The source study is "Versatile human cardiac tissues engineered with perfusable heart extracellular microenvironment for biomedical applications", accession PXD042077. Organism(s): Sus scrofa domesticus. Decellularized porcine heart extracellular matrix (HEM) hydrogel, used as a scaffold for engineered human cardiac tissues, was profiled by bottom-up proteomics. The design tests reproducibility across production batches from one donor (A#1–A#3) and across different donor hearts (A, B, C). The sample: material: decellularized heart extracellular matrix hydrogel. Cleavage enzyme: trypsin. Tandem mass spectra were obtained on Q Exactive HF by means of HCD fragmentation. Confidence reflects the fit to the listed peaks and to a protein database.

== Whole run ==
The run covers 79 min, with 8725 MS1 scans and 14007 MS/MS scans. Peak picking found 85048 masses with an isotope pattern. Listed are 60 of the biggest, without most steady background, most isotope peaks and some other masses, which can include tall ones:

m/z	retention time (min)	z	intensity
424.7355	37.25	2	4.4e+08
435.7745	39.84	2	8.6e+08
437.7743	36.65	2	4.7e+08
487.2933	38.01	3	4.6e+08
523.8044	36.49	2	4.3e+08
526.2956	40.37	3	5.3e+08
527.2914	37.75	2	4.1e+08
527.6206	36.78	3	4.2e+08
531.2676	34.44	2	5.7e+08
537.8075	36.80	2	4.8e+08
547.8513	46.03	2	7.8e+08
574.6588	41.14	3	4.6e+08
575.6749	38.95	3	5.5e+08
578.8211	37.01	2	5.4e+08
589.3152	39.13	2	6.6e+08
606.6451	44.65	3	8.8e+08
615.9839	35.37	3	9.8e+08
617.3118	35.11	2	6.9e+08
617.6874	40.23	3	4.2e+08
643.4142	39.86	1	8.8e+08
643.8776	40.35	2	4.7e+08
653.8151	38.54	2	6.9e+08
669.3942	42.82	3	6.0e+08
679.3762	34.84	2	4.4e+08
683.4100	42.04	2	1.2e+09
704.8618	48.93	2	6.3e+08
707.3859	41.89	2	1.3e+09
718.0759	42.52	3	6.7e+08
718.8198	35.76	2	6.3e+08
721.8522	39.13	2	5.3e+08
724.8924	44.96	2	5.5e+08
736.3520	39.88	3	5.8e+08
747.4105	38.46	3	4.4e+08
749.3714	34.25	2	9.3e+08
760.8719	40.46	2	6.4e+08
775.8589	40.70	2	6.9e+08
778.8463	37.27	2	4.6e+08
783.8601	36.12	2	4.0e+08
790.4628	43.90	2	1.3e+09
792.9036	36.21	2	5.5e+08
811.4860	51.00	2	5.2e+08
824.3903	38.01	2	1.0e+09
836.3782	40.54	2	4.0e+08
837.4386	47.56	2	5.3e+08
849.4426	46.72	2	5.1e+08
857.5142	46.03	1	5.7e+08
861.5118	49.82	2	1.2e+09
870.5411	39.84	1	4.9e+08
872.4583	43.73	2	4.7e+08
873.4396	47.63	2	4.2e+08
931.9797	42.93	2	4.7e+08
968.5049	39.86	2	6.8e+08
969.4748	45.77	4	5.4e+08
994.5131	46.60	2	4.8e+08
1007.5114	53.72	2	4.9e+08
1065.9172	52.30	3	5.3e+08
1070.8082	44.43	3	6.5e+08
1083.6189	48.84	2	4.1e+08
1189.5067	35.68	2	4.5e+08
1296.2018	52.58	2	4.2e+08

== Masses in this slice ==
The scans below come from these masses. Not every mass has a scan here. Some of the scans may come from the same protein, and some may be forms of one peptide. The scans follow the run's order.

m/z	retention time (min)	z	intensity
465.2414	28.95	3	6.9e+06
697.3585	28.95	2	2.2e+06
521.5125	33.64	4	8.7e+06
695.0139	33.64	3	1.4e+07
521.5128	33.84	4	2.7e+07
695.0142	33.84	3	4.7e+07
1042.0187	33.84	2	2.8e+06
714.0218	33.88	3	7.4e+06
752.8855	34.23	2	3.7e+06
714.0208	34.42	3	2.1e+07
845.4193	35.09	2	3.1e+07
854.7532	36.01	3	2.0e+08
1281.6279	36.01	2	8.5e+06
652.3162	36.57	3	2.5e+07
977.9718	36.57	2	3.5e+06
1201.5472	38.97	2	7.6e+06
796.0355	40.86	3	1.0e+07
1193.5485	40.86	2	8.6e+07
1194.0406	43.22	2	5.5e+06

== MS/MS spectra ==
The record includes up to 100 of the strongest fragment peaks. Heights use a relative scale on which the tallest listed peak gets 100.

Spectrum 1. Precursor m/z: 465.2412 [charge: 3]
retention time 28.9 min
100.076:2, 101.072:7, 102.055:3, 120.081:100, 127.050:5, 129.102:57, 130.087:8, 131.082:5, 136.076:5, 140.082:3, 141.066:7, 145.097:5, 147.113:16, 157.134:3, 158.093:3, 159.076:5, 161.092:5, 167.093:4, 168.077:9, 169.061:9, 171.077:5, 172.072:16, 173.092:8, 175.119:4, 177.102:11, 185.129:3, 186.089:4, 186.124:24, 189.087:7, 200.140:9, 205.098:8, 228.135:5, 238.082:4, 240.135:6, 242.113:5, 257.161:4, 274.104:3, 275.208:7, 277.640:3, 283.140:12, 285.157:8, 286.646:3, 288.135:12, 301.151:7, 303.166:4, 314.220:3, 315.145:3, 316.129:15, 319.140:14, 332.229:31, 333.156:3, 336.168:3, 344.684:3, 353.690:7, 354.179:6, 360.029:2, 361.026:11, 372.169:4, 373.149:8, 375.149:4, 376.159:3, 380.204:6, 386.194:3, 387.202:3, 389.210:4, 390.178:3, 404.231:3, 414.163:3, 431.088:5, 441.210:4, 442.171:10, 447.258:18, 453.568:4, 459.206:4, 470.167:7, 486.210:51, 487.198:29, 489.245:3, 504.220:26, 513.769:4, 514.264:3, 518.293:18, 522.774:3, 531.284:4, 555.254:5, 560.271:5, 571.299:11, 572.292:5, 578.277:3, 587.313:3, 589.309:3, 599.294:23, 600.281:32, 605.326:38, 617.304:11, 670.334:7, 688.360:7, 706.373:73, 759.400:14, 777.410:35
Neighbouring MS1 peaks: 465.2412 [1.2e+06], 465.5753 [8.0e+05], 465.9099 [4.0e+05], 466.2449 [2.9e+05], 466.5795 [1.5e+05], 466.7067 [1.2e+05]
Proposed peptide: QGFGNIATSADGKK - 99%
From: Fibrinogen beta chain (A0A480TMT6)
Annotation: a1 101.072 | imm(F) 120.081 | y1-H2O 129.102 | y1-NH3 130.087 | internal SA-CO 131.082 | internal SA-H2O 141.066 | internal AT-CO 145.097 | y1 147.113 | internal IA-CO 157.134 | a2 158.093 | internal SA 159.076 | internal TS-CO 161.092 | b2-H2O 168.077 | b2-NH3 169.061 | internal TS-H2O 171.077 | internal GN 172.072 | internal AT 173.092 | internal GF-CO 177.102 | internal IA 185.129 | b2 186.089 | internal GK 186.124 | internal TS 189.087 | internal NI-CO 200.140 | internal GF 205.098 | internal NI 228.135 | internal SAD 274.104 | y2 275.208 | internal GNI 285.157 | internal DGK 301.151 | y6(2+) 303.166 | y3-H2O 314.220 | b3-H2O 315.145 | b3-NH3 316.129 | internal FGN 319.140 | y3 332.229 | b3 333.156 | y7-H2O(2+) 344.684 | y7(2+) 353.690 | b4-H2O 372.169 | b4-NH3 373.149 | internal TSAD 375.149 | internal GFGN 376.159 | y8-H2O(2+) 380.204 | y8(2+) 389.210 | b4 390.178 | y4 447.258 | b5-H2O 486.210 | b5-NH3 487.198 | b5 504.220 | y5 518.293 | y11-NH3(2+) 522.774 | y11(2+) 531.284 | y6-H2O 587.313 | a6 589.309 | b6-H2O 599.294 | b6-NH3 600.281 | y6 605.326 | b6 617.304 | b7-H2O 670.334 | y7-H2O 688.360 | y7 706.373 | y8-H2O 759.400 | y8 777.410

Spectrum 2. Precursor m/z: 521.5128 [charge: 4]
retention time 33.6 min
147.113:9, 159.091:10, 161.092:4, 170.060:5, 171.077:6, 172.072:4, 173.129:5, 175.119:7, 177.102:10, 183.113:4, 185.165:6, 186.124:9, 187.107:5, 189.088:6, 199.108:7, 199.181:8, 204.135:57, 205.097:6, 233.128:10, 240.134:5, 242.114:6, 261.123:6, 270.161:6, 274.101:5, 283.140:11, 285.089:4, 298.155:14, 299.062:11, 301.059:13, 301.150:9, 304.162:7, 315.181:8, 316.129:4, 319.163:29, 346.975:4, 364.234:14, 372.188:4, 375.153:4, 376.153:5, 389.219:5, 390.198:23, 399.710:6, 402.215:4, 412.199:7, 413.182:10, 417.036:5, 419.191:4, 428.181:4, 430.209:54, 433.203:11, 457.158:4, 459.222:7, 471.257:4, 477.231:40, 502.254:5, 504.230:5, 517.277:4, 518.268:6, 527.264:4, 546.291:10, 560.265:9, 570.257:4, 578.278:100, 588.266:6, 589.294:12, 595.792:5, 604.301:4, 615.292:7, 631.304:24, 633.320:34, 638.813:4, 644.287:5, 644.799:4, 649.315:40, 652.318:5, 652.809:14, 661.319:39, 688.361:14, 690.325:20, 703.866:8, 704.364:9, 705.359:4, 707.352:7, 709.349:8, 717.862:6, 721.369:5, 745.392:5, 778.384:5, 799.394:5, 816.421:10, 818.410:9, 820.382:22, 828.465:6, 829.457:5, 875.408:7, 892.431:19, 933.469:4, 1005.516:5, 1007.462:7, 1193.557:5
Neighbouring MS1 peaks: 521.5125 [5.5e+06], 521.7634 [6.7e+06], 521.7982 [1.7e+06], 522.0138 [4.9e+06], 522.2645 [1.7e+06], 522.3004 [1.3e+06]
Proposed peptide: KWDPYKQGFGNIATSADGK - 99%
From: Fibrinogen beta chain (A0A480TMT6)
Annotation: y1 147.113 | imm(W) 159.091 | internal TS-CO 161.092 | internal TS-H2O 171.077 | internal GN 172.072 | internal GF-CO 177.102 | y2-H2O 186.124 | y2-NH3 187.107 | internal TS 189.088 | y2 204.135 | internal GF 205.097 | internal PY-CO 233.128 | internal PY 261.123 | b2-NH3 298.155 | y3-H2O 301.150 | b2 315.181 | y3 319.163 | y4-H2O 372.188 | internal TSAD 375.153 | internal DPY 376.153 | internal PYK 389.219 | y4 390.198 | a3 402.215 | b3-H2O 412.199 | b3-NH3 413.182 | b3 430.209 | y5-H2O 459.222 | y5 477.231 | b8(2+) 502.254 | internal PYKQ 517.277 | b4 527.264 | y6-H2O 560.265 | y6 578.278 | b10-NH3(2+) 595.792 | b10(2+) 604.301 | y7-H2O 631.304 | y7 649.315 | y18(3+) 652.318 | b11-NH3(2+) 652.809 | b11(2+) 661.319 | b5 690.325 | b12-NH3(2+) 709.349 | b12(2+) 717.862 | internal PYKQGF 721.369 | y10 933.469
Probably co-isolated: LLQVAVEDR, 2+, precursor 521.80. Ions: y1 175.119 | y3 419.191 | y5 589.294 | y6 688.361 | y7 816.421

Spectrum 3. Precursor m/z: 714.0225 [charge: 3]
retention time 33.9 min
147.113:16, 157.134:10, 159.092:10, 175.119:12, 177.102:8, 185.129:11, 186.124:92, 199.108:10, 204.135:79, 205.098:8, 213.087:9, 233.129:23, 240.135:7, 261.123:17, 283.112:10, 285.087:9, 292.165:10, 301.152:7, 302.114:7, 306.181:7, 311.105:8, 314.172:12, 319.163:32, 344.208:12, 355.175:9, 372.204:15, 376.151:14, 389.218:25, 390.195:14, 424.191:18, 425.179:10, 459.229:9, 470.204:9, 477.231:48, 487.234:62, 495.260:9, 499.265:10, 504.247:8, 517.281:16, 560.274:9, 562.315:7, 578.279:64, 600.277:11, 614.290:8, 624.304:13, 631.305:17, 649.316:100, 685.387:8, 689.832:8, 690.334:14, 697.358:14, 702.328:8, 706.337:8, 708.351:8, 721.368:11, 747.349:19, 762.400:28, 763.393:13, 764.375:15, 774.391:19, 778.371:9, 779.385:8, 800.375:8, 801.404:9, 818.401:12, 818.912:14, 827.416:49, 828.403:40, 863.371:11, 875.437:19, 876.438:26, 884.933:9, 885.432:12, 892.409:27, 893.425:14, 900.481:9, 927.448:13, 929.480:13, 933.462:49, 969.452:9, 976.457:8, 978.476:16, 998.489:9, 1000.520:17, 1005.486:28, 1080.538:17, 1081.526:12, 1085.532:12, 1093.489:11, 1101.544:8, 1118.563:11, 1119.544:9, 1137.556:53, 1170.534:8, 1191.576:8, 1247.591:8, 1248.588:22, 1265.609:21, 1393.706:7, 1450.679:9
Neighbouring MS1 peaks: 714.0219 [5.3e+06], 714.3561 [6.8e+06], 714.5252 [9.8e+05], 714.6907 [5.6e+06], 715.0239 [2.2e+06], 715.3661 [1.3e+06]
Against scan 2, this peptide measures about 57.02 Da heavier. The peaks in common include that scan's y1, y2, y3, y4, y5, y6, y7 and y10. Shifted by that mass, divided by the ion's charge: scan 2's b2 to 372.204, b3 to 487.234, b5 to 747.349, b11(2+) to 689.832.
Proposed peptide: (+57.02)-KWDPYKQGFGNIATSADGK - 85%; or something unlisted - 15%
From: Fibrinogen beta chain (A0A480TMT6)
Annotation: y1 147.113 | internal IA-CO 157.134 | imm(W) 159.092 | internal GF-CO 177.102 | internal IA 185.129 | b1 186.124 | y2 204.135 | internal GF 205.098 | internal DP 213.087 | internal PY-CO 233.129 | internal PY 261.123 | internal YK 292.165 | y3-H2O 301.152 | internal WD 302.114 | y3 319.163 | a2 344.208 | b2-NH3 355.175 | b2 372.204 | internal DPY 376.151 | internal PYK 389.218 | y4 390.195 | b3-NH3 470.204 | y5 477.231 | b3 487.234 | internal DPYK 504.247 | internal PYKQ 517.281 | y6 578.279 | y7-H2O 631.305 | y7 649.316 | b11(2+) 689.832 | y14(2+) 697.358 | prec-NH3(3+) 708.351 | internal PYKQGF 721.368 | b5 747.349 | y8 762.400 | y16(2+) 827.416 | b6 875.437 | y9 876.438 | y17(2+) 884.933 | y17(2+) 13C 885.432 | y10 933.462 | y18-NH3(2+) 969.452 | y11 1080.538 | y12-H2O 1119.544 | y12 1137.556 | b10-NH3 1247.591 | y13-NH3 1248.588 | y13 1265.609 | y14 1393.706

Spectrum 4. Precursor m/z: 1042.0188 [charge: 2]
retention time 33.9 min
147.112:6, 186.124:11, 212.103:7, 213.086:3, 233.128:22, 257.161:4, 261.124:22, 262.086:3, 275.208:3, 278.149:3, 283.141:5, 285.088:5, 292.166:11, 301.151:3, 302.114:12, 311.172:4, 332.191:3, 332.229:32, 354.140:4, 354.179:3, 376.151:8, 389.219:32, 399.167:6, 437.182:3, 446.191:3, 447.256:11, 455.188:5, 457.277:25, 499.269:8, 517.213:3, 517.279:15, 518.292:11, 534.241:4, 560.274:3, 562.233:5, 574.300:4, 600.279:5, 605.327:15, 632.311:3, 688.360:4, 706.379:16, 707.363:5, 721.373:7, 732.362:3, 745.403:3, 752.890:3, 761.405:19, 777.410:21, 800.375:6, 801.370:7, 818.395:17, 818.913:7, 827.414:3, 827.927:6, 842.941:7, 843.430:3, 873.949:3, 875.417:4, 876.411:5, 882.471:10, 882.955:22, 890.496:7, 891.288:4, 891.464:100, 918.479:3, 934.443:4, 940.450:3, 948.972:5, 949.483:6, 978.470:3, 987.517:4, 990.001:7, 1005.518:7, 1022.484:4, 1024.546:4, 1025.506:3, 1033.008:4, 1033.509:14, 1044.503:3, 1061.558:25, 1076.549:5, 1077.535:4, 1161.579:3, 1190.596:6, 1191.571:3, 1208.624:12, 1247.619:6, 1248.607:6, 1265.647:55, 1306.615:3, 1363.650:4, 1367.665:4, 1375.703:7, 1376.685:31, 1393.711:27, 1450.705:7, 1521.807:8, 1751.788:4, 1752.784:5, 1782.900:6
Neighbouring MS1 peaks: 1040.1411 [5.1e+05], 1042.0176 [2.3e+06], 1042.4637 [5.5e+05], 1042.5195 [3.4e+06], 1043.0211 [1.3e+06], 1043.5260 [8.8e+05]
Compared with scan 1, the neutral mass is about 689.32 Da heavier. Recurring here: that scan's y1, y2, y3, y4, y5, y6, y7 and y8. Moved by the same mass: that scan's b2 to 875.417 (b7 here), b3 to 1022.484 (b8 here), b6 to 1306.615 (b11 here).
Proposed peptide: WDPYKQGFGNIATSADGKK - 99%
From: Fibrinogen beta chain (A0A480TMT6)
Annotation: y1 147.112 | internal GK 186.124 | internal DP 213.086 | internal PY-CO 233.128 | internal KQ 257.161 | internal PY 261.124 | y2 275.208 | internal YK 292.166 | internal DGK 301.151 | b2 302.114 | y3 332.229 | internal DPY 376.151 | internal PYK 389.219 | b3 399.167 | y4 447.256 | internal PYKQ 517.279 | y5 518.292 | b4 562.233 | internal PYKQG 574.300 | y6 605.327 | y7-H2O 688.360 | y7 706.379 | internal PYKQGF 721.373 | y15-NH3(2+) 752.890 | y15(2+) 761.405 | y8 777.410 | b6-H2O 800.375 | b6-NH3 801.370 | b6 818.395 | y16(2+) 842.941 | b7 875.417 | b16(2+) 876.411 | y17-H2O(2+) 882.471 | y17-NH3(2+) 882.955 | y9 890.496 | y17(2+) 891.464 | y18-NH3(2+) 940.450 | y18(2+) 948.972 | y10-NH3 987.517 | b8 1022.484 | prec-H2O(2+) 1033.008 | prec-NH3(2+) 1033.509 | y11 1061.558 | y12 1208.624 | y13-H2O 1247.619 | y13-NH3 1248.607 | y13 1265.647 | b11 1306.615 | y14-H2O 1375.703 | y14-NH3 1376.685 | y14 1393.711 | y15 1521.807 | b16 1751.788 | b16 13C 1752.784

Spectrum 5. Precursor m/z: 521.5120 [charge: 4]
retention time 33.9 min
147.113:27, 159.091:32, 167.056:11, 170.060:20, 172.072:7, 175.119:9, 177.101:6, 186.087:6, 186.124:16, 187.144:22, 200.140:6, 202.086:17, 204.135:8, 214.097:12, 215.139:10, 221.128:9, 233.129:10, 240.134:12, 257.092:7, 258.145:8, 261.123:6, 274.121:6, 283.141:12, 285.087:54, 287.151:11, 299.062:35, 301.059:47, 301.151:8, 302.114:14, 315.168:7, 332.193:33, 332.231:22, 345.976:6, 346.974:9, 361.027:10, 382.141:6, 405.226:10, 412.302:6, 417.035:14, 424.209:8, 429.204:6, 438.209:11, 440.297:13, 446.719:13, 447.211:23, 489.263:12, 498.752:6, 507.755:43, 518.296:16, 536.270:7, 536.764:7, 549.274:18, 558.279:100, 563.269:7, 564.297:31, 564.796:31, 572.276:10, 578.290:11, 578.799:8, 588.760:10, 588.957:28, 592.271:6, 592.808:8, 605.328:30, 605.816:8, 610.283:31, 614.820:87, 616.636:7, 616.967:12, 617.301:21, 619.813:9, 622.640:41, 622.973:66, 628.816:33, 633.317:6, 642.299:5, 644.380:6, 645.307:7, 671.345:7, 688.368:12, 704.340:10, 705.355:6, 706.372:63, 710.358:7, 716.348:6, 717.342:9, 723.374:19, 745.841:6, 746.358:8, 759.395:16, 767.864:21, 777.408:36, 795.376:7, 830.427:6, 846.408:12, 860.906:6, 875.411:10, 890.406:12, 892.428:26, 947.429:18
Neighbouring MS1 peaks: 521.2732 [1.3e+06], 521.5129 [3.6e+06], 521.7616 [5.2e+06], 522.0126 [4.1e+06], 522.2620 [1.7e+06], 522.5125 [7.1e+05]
The same neutral mass as scan 4, in a different charge state and at about the same time. The peaks in common include scan 4's b2, b7, y1, y3, y5, y6, y7 and y8.
Proposed peptide: WDPYKQGFGNIATSADGKK - 99%
From: Fibrinogen beta chain (A0A480TMT6)
Annotation: y1 147.113 | imm(W) 159.091 | a2 274.121 | b2 302.114 | y3 332.231 | b7-H2O(2+) 429.204 | b7(2+) 438.209 | y5 518.296 | b10-NH3(2+) 588.760 | y6 605.328 | b11-NH3(2+) 645.307 | y7-H2O 688.368 | y7 706.372 | y8-H2O 759.395 | y8 777.408 | b7 875.411

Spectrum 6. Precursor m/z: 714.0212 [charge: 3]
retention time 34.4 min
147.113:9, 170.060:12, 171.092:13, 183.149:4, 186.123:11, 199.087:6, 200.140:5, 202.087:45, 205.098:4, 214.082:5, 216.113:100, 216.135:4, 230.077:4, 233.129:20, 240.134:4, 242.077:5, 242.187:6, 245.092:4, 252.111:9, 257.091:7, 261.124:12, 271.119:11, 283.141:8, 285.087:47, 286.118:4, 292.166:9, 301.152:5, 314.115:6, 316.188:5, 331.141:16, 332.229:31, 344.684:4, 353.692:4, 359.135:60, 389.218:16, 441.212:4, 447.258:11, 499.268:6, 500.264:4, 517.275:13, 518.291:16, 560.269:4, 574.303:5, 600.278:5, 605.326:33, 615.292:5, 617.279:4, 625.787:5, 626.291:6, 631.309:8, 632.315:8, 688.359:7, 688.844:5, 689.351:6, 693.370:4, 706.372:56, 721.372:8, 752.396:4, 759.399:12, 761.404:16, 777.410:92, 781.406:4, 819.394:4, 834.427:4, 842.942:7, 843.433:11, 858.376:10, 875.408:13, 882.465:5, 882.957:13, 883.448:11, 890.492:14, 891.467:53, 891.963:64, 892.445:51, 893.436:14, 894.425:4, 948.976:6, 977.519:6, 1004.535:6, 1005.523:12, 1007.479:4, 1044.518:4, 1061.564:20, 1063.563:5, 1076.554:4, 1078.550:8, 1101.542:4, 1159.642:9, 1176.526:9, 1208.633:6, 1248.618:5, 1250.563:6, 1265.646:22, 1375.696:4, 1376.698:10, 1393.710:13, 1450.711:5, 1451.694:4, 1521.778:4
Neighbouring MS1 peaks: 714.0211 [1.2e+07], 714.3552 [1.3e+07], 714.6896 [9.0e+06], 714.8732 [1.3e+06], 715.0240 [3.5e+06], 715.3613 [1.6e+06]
Relative to scan 4, the neutral mass is about 57.02 Da heavier. Recurring here: scan 4's y12, y13, y14, y15, y15(2+), y16(2+), y17(2+) and y18(2+). Shifted by that mass: that scan's b2 to 359.135, b6 to 875.408.
Proposed peptide: (+57.02)-WDPYKQGFGNIATSADGKK - 75%; or something unlisted - 25%
From: Fibrinogen beta chain (A0A480TMT6), if the peptide is right
Annotation: y1 147.113 | internal GK 186.123 | internal GF 205.098 | a1 216.113 | internal PY-CO 233.129 | internal PY 261.124 | internal YK 292.166 | internal DGK 301.152 | a2 331.141 | y3 332.229 | y7-H2O(2+) 344.684 | y7(2+) 353.692 | b2 359.135 | internal PYK 389.218 | y4 447.258 | internal PYKQ 517.275 | y5 518.291 | internal PYKQG 574.303 | y6 605.326 | b10-NH3(2+) 617.279 | b10(2+) 625.787 | b10(2+) 13C 626.291 | y7-H2O 688.359 | y14-NH3(2+) 688.844 | y7-NH3 689.351 | y7 706.372 | internal PYKQGF 721.372 | y15-H2O(2+) 752.396 | y8-H2O 759.399 | y15(2+) 761.404 | y8 777.410 | y16-NH3(2+) 834.427 | y16(2+) 842.942 | b6-NH3 858.376 | b6 875.408 | y17-H2O(2+) 882.465 | y17-NH3(2+) 882.957 | y9 890.492 | y17(2+) 891.467 | y17(2+) 13C 891.963 | y18(2+) 948.976 | y10 1004.535 | y11-NH3 1044.518 | y11 1061.564 | y12 1208.633 | y13-NH3 1248.618 | b10 1250.563 | y13 1265.646 | y14-H2O 1375.696 | y14-NH3 1376.698 | y14 1393.710 | y15 1521.778

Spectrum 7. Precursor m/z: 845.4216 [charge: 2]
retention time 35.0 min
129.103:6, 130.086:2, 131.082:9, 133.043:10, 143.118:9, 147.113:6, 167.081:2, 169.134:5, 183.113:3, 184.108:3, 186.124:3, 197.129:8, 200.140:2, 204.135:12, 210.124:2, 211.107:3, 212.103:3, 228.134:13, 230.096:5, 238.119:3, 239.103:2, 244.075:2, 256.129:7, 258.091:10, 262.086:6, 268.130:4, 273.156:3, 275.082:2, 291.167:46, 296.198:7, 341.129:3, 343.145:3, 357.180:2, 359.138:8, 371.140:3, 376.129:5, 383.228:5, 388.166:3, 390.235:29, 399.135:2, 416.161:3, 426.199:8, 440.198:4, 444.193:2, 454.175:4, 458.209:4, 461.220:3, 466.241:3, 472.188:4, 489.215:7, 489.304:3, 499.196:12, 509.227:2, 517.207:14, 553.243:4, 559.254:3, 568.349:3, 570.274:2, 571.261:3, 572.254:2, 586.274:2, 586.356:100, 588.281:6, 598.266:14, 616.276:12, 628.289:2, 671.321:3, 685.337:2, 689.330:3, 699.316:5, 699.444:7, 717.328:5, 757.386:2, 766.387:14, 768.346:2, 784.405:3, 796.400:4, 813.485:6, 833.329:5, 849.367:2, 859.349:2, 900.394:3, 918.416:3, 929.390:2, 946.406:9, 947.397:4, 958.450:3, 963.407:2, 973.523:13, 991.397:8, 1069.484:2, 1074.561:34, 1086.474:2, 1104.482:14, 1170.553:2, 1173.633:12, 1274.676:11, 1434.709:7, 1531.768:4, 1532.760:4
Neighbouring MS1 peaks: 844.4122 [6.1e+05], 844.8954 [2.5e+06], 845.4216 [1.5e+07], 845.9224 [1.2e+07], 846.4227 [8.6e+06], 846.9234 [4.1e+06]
Proposed peptide: (+57.02)-TPC(+57.02)TVTC(+57.02)NIPVVSGK - 85%; or something unlisted - 15%
From: Fibrinogen beta chain (A0A480TMT6)
Annotation: y1-H2O 129.103 | y1-NH3 130.086 | a1 131.082 | imm(C(cam)) 133.043 | y1 147.113 | internal PV-CO 169.134 | y2-H2O 186.124 | internal PV 197.129 | y2 204.135 | a2 228.134 | internal PC(+57.02)-CO 230.096 | b2-H2O 238.119 | internal C(+57.02)T-H2O 244.075 | b2 256.129 | internal PC(+57.02) 258.091 | internal C(+57.02)T 262.086 | y3-H2O 273.156 | internal C(+57.02)N 275.082 | y3 291.167 | internal PVV 296.198 | internal PC(+57.02)T-H2O 341.129 | internal PC(+57.02)T 359.138 | internal TC(+57.02)N 376.129 | internal PVVS 383.228 | a3 388.166 | y4 390.235 | b3 416.161 | internal PC(+57.02)TV 458.209 | a4 489.215 | y5 489.304 | b4-H2O 499.196 | b4 517.207 | internal PC(+57.02)TVT 559.254 | y6-H2O 568.349 | y6 586.356 | a5 588.281 | b5-H2O 598.266 | b5 616.276 | a6 689.330 | b6-H2O 699.316 | y7 699.444 | b6 717.328 | y14-H2O(2+) 757.386 | y14(2+) 766.387 | y8 813.485 | b7-H2O 859.349 | a8 963.407 | y9 973.523 | b8 991.397 | y10 1074.561 | b9-H2O 1086.474 | b9 1104.482 | y11 1173.633 | y12 1274.676 | y13 1434.709 | y14 1531.768 | y14 13C 1532.760

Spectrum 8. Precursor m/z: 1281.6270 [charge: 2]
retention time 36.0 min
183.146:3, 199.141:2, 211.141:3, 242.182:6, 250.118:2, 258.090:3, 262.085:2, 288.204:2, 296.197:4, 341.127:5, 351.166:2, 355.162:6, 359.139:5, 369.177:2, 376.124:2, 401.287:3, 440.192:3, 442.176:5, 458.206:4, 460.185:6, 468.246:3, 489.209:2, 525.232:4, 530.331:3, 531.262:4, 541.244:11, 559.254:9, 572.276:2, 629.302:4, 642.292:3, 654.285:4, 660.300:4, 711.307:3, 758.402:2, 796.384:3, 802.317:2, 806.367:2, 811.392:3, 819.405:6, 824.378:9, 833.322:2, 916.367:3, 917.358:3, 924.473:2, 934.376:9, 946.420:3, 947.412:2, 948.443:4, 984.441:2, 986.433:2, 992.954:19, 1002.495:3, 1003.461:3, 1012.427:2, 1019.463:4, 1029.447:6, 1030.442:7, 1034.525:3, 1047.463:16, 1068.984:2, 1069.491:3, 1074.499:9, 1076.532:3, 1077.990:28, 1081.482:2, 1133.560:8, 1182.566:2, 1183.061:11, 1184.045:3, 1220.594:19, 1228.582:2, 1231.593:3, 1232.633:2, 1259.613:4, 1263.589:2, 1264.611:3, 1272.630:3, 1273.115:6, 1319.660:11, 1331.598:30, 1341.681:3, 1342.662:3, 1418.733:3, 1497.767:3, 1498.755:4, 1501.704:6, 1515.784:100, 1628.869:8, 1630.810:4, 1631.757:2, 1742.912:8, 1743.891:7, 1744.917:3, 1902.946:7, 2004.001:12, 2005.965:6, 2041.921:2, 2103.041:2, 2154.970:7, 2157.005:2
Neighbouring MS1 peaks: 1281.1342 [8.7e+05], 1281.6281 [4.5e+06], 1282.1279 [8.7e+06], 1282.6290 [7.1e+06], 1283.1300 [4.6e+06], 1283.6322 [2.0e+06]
Proposed peptide: TPC(+57.02)TVTC(+57.02)NIPVVSGKEC(+57.02)EEIIR - 99%
From: Fibrinogen beta chain (A0A480TMT6)
Annotation: internal PC(+57.02) 258.090 | internal C(+57.02)T 262.085 | y2 288.204 | internal PVV 296.197 | b3-H2O 341.127 | b3 359.139 | y3 401.287 | b4-H2O 442.176 | internal PC(+57.02)TV 458.206 | b4 460.185 | internal TC(+57.02)NI 489.209 | y4 530.331 | a5 531.262 | b5-H2O 541.244 | b5 559.254 | b6-H2O 642.292 | b6 660.300 | y13(2+) 758.402 | b7-H2O 802.317 | y6 819.405 | b8-H2O 916.367 | b8-NH3 917.358 | b8 934.376 | y7 948.443 | y17(2+) 1002.495 | a9 1019.463 | b9-H2O 1029.447 | b9-NH3 1030.442 | b9 1047.463 | y8 1076.532 | b19(2+) 1081.482 | y9 1133.560 | y20(2+) 1182.566 | y10 1220.594 | prec-H2O(2+) 1272.630 | prec-NH3(2+) 1273.115 | y11 1319.660 | b12 1342.662 | y12 1418.733 | y13-H2O 1497.767 | y13-NH3 1498.755 | y13 1515.784 | y14 1628.869 | y15 1742.912 | y16 1902.946 | y17 2004.001 | y18 2103.041

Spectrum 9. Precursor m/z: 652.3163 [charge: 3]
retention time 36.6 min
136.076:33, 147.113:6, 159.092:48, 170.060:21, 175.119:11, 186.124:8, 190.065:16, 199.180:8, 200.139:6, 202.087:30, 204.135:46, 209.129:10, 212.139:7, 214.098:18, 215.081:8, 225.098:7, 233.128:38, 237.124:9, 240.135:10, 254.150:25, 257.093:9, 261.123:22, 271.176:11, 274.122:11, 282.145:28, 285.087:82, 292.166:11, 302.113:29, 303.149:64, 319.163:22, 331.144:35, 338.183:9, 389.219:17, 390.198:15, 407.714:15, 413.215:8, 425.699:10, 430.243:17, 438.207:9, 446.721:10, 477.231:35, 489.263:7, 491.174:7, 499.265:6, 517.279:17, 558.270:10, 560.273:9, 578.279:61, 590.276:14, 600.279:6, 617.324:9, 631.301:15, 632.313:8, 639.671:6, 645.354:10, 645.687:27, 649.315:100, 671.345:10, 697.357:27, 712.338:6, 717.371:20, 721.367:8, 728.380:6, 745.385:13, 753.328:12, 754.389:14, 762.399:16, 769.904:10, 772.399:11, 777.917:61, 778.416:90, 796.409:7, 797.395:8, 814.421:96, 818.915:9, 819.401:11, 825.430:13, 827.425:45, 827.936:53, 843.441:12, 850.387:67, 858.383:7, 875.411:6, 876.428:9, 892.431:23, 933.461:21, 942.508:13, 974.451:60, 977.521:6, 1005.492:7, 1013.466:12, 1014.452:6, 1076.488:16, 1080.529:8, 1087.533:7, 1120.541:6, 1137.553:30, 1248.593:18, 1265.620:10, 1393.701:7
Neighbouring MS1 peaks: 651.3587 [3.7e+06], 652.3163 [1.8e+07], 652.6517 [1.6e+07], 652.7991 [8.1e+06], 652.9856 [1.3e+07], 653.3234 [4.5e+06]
Relative to scan 5, this peptide measures about 128.09 Da lighter. Shared peaks include scan 5's b2, b7, b7(2+) and y1. Moved by the same mass: scan 5's y3 to 204.135 (y2 here), y5 to 390.198 (y4 here), y6 to 477.231 (y5 here), y7 to 578.279 (y6 here), y8 to 649.315 (y7 here).
Proposed peptide: WDPYKQGFGNIATSADGK - 99%
From: Fibrinogen beta chain (A0A480TMT6)
Annotation: imm(Y) 136.076 | y1 147.113 | imm(W) 159.092 | y2-H2O 186.124 | y2 204.135 | a2 274.122 | b2 302.113 | y3 319.163 | internal PYK 389.219 | y4 390.198 | b7(2+) 438.207 | y5 477.231 | internal PYKQ 517.279 | y6-H2O 560.273 | y6 578.279 | y7-H2O 631.301 | y7 649.315 | y14(2+) 697.357 | internal PYKQGF 721.367 | y8 762.399 | y16(2+) 827.425 | b7-NH3 858.383 | b7 875.411 | y10 933.461 | y11 1080.529 | y12-NH3 1120.541 | y12 1137.553 | y13-NH3 1248.593 | y13 1265.620 | y14 1393.701

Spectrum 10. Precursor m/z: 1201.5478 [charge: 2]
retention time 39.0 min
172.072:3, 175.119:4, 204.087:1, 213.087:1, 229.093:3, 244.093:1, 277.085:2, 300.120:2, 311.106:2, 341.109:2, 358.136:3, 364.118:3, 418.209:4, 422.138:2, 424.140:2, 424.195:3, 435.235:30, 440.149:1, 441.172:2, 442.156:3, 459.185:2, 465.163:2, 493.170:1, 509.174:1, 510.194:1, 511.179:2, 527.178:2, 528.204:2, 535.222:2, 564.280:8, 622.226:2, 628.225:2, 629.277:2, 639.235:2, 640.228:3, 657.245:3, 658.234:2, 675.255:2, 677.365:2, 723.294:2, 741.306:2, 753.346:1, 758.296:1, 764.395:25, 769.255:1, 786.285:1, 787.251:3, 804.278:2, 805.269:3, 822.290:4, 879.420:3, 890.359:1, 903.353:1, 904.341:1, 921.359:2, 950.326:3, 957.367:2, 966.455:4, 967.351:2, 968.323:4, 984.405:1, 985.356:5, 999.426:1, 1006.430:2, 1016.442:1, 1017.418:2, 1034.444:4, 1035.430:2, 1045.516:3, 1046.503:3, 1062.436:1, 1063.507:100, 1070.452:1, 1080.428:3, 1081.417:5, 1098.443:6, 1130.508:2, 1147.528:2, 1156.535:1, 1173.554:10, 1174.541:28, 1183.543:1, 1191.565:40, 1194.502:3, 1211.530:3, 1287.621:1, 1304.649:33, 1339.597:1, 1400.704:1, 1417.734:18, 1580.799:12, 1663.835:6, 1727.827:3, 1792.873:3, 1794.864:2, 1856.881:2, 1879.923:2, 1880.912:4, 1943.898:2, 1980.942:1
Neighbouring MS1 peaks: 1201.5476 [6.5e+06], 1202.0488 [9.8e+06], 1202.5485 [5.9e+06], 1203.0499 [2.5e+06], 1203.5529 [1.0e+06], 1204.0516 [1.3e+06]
Proposed peptide: NGGETSEM(+15.99)YLIQPSDSIEPYR - 99%
From: Fibrinogen beta chain (A0A480TMT6)
Annotation: b2 172.072 | y1 175.119 | b3 229.093 | internal GGE 244.093 | internal EM(+15.99) 277.085 | internal PSD 300.120 | internal M(+15.99)Y 311.106 | b4-NH3 341.109 | b4 358.136 | internal SEM(+15.99) 364.118 | y3-NH3 418.209 | internal EM(+15.99)Y-H2O 422.138 | y3 435.235 | internal EM(+15.99)Y 440.149 | b5-H2O 441.172 | b5-NH3 442.156 | b5 459.185 | internal TSEM(+15.99) 465.163 | internal SEM(+15.99)Y 527.178 | b6-H2O 528.204 | y4 564.280 | internal PSDSIE 629.277 | b7-H2O 657.245 | b7-NH3 658.234 | b7 675.255 | y5 677.365 | b8-CH4SO 758.296 | y6 764.395 | b8-H2O 804.278 | b8-NH3 805.269 | b8 822.290 | y7 879.420 | b9-CH4SO 921.359 | a9 957.367 | y8 966.455 | b9-H2O 967.351 | b9-NH3 968.323 | b9 985.356 | b10-CH4SO 1034.444 | y9 1063.507 | a10 1070.452 | b10-H2O 1080.428 | b10-NH3 1081.417 | b10 1098.443 | b11-CH4SO 1147.528 | y10-H2O 1173.554 | y10-NH3 1174.541 | y10 1191.565 | b11-NH3 1194.502 | b11 1211.530 | y11-NH3 1287.621 | y11 1304.649 | b12 1339.597 | y12-NH3 1400.704 | y12 1417.734 | y13 1580.799 | y14-CH4SO 1663.835 | y14 1727.827 | y15-CH4SO 1792.873 | y15 1856.881 | y16 1943.898

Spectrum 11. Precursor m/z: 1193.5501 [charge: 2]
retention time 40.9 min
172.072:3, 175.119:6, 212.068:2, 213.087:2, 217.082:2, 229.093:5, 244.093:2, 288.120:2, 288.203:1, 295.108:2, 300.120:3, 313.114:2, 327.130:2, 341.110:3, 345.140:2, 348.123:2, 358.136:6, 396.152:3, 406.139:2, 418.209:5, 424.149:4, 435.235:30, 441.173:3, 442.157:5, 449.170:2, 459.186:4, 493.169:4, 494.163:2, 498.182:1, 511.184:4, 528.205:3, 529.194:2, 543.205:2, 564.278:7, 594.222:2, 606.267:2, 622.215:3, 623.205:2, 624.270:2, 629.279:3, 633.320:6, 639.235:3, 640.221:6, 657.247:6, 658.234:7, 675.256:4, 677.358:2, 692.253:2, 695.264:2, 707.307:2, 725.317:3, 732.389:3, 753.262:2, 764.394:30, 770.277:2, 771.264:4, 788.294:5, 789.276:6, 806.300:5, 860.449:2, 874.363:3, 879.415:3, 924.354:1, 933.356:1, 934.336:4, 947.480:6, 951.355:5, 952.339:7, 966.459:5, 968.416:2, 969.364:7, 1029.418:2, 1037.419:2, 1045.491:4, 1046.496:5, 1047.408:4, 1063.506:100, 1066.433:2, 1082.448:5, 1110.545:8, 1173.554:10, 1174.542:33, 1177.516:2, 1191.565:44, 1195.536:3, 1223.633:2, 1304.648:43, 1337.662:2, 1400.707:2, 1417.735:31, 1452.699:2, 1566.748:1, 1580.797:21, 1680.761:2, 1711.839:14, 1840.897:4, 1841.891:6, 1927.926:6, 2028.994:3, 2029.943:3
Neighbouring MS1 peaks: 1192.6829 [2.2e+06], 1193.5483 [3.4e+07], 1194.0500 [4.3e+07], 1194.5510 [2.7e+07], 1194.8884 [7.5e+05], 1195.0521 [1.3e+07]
Against scan 10, this peptide measures about 16.00 Da lighter. The peaks in common include that scan's y6, y7, y8, y9, y10, y11, y12 and y13. Moved by the same mass: that scan's b8 to 806.300, b9 to 969.364, b10 to 1082.448, b11 to 1195.536, y14 to 1711.839.
Proposed peptide: NGGETSEMYLIQPSDSIEPYR - 99%
From: Fibrinogen beta chain (A0A480TMT6)
Annotation: b2 172.072 | y1 175.119 | b3-NH3 212.068 | internal SE 217.082 | b3 229.093 | internal GGE 244.093 | internal GET 288.120 | internal PSD 300.120 | b4-NH3 341.110 | internal GGET 345.140 | internal SEM 348.123 | b4 358.136 | y3-NH3 418.209 | y3 435.235 | b5-H2O 441.173 | b5-NH3 442.157 | internal TSEM 449.170 | b5 459.186 | internal SEMY 511.184 | b6-H2O 528.205 | b6-NH3 529.194 | y4 564.278 | internal PSDSIE 629.279 | b7-H2O 657.247 | b7-NH3 658.234 | b7 675.256 | y5 677.358 | y6 764.394 | b8-H2O 788.294 | b8-NH3 789.276 | b8 806.300 | y7 879.415 | b9-H2O 951.355 | b9-NH3 952.339 | y8 966.459 | b9 969.364 | y9-H2O 1045.491 | y9-H2O 13C 1046.496 | y9 1063.506 | b10 1082.448 | y10-H2O 1173.554 | y10-NH3 1174.542 | b11-H2O 1177.516 | y10 1191.565 | b11 1195.536 | y11 1304.648 | y12-NH3 1400.707 | y12 1417.735 | y13 1580.797 | y14 1711.839 | y16 1927.926
Probably co-isolated: GDFSNANNNDNIYSQVSEELR, 2+, precursor 1193.53. Ions: y2 288.203 | y5 633.320 | y6 732.389 | y7 860.449 | y8 947.480 | y9 1110.545 | y10 1223.633 | y12 1452.699 | y13 1566.748

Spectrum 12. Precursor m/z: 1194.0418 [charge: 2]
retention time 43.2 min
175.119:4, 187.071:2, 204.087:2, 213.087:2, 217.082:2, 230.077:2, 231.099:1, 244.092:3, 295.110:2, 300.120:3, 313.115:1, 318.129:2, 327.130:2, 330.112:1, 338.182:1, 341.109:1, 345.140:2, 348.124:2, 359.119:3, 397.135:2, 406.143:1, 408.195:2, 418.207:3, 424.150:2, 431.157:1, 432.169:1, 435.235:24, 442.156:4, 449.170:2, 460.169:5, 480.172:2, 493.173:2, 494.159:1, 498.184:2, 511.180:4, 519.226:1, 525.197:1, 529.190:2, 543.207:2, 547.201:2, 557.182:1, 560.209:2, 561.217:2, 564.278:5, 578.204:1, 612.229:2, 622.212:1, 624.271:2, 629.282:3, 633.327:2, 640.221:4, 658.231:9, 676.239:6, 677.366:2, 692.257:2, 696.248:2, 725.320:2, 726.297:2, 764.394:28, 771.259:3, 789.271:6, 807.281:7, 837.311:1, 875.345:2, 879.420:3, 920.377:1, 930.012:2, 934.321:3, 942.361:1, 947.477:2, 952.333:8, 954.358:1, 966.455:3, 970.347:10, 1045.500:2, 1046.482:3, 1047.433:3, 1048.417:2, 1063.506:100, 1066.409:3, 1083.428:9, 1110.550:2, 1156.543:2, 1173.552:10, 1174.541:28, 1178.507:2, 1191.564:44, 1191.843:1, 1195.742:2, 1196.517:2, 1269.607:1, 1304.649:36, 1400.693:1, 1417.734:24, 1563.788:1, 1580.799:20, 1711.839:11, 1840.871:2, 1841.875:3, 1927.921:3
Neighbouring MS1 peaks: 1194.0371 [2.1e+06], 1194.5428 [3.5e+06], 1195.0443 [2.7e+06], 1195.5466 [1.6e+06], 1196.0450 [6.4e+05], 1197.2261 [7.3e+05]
Against scan 11, the neutral mass is about 0.98 Da heavier. Recurring here: that scan's y8, y9, y10, y11, y12, y13, y14 and y16. Moved by the same mass: scan 11's b3 to 230.077, b4 to 359.119, b5 to 460.169, b7 to 676.239, b8 to 807.281.
Proposed peptide: N(+0.98)GGETSEMYLIQPSDSIEPYR - 99%
From: Fibrinogen beta chain (A0A480TMT6)
Annotation: y1 175.119 | internal GE 187.071 | internal ET-H2O 213.087 | internal SE 217.082 | b3 230.077 | internal ET 231.099 | internal GGE 244.092 | internal MY 295.110 | internal PSD 300.120 | internal ETS 318.129 | internal SEM-H2O 330.112 | y2 338.182 | b4-H2O 341.109 | internal GGET 345.140 | internal SEM 348.124 | b4 359.119 | internal MYL 408.195 | y3-NH3 418.207 | a5 432.169 | y3 435.235 | b5-H2O 442.156 | internal TSEM 449.170 | b5 460.169 | b6-H2O 529.190 | b6 547.201 | y4 564.278 | internal PSDSIE 629.282 | b7-H2O 658.231 | b7 676.239 | y5 677.366 | y6 764.394 | b8-H2O 789.271 | b8 807.281 | y7 879.420 | b9-H2O 952.333 | y8 966.455 | b9 970.347 | y9-H2O 1045.500 | y9-NH3 1046.482 | y9 1063.506 | b10-NH3 1066.409 | b10 1083.428 | y10-H2O 1173.552 | y10-NH3 1174.541 | b11-H2O 1178.507 | y10 1191.564 | b11 1196.517 | y11 1304.649 | y12-NH3 1400.693 | y12 1417.734 | y13 1580.799 | y14 1711.839 | y15 1840.871 | y15 13C 1841.875 | y16 1927.921

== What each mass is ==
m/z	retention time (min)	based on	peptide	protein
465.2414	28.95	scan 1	QGFGNIATSADGKK	Fibrinogen beta chain (A0A480TMT6)
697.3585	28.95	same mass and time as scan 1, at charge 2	QGFGNIATSADGKK	Fibrinogen beta chain (A0A480TMT6)
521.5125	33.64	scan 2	KWDPYKQGFGNIATSADGK	Fibrinogen beta chain (A0A480TMT6)
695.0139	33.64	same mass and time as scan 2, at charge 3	KWDPYKQGFGNIATSADGK	Fibrinogen beta chain (A0A480TMT6)
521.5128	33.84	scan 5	WDPYKQGFGNIATSADGKK	Fibrinogen beta chain (A0A480TMT6)
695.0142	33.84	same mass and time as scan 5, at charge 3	WDPYKQGFGNIATSADGKK	Fibrinogen beta chain (A0A480TMT6)
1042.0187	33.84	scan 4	WDPYKQGFGNIATSADGKK	Fibrinogen beta chain (A0A480TMT6)
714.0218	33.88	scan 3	(+57.02)-KWDPYKQGFGNIATSADGK	Fibrinogen beta chain (A0A480TMT6)
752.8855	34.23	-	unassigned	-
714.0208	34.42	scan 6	(+57.02)-WDPYKQGFGNIATSADGKK (uncertain)	Fibrinogen beta chain (A0A480TMT6), if the peptide is right
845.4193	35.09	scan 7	(+57.02)-TPC(+57.02)TVTC(+57.02)NIPVVSGK	Fibrinogen beta chain (A0A480TMT6)
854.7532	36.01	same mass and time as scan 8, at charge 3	TPC(+57.02)TVTC(+57.02)NIPVVSGKEC(+57.02)EEIIR	Fibrinogen beta chain (A0A480TMT6)
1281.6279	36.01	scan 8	TPC(+57.02)TVTC(+57.02)NIPVVSGKEC(+57.02)EEIIR	Fibrinogen beta chain (A0A480TMT6)
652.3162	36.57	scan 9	WDPYKQGFGNIATSADGK	Fibrinogen beta chain (A0A480TMT6)
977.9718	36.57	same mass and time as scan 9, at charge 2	WDPYKQGFGNIATSADGK	Fibrinogen beta chain (A0A480TMT6)
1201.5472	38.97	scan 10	NGGETSEM(+15.99)YLIQPSDSIEPYR	Fibrinogen beta chain (A0A480TMT6)
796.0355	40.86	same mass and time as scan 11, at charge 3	NGGETSEMYLIQPSDSIEPYR	Fibrinogen beta chain (A0A480TMT6)
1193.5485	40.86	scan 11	NGGETSEMYLIQPSDSIEPYR	Fibrinogen beta chain (A0A480TMT6)
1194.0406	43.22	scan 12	N(+0.98)GGETSEMYLIQPSDSIEPYR	Fibrinogen beta chain (A0A480TMT6)

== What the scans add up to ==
- Scans 1, 2, 3, 4, 5, 7, 8, 9, 10, 11 and 12: 7 peptides of Fibrinogen beta chain (A0A480TMT6). These scans cover residues 229-271 and 299-318 of its 495 residues. Scan 6 may belong here too.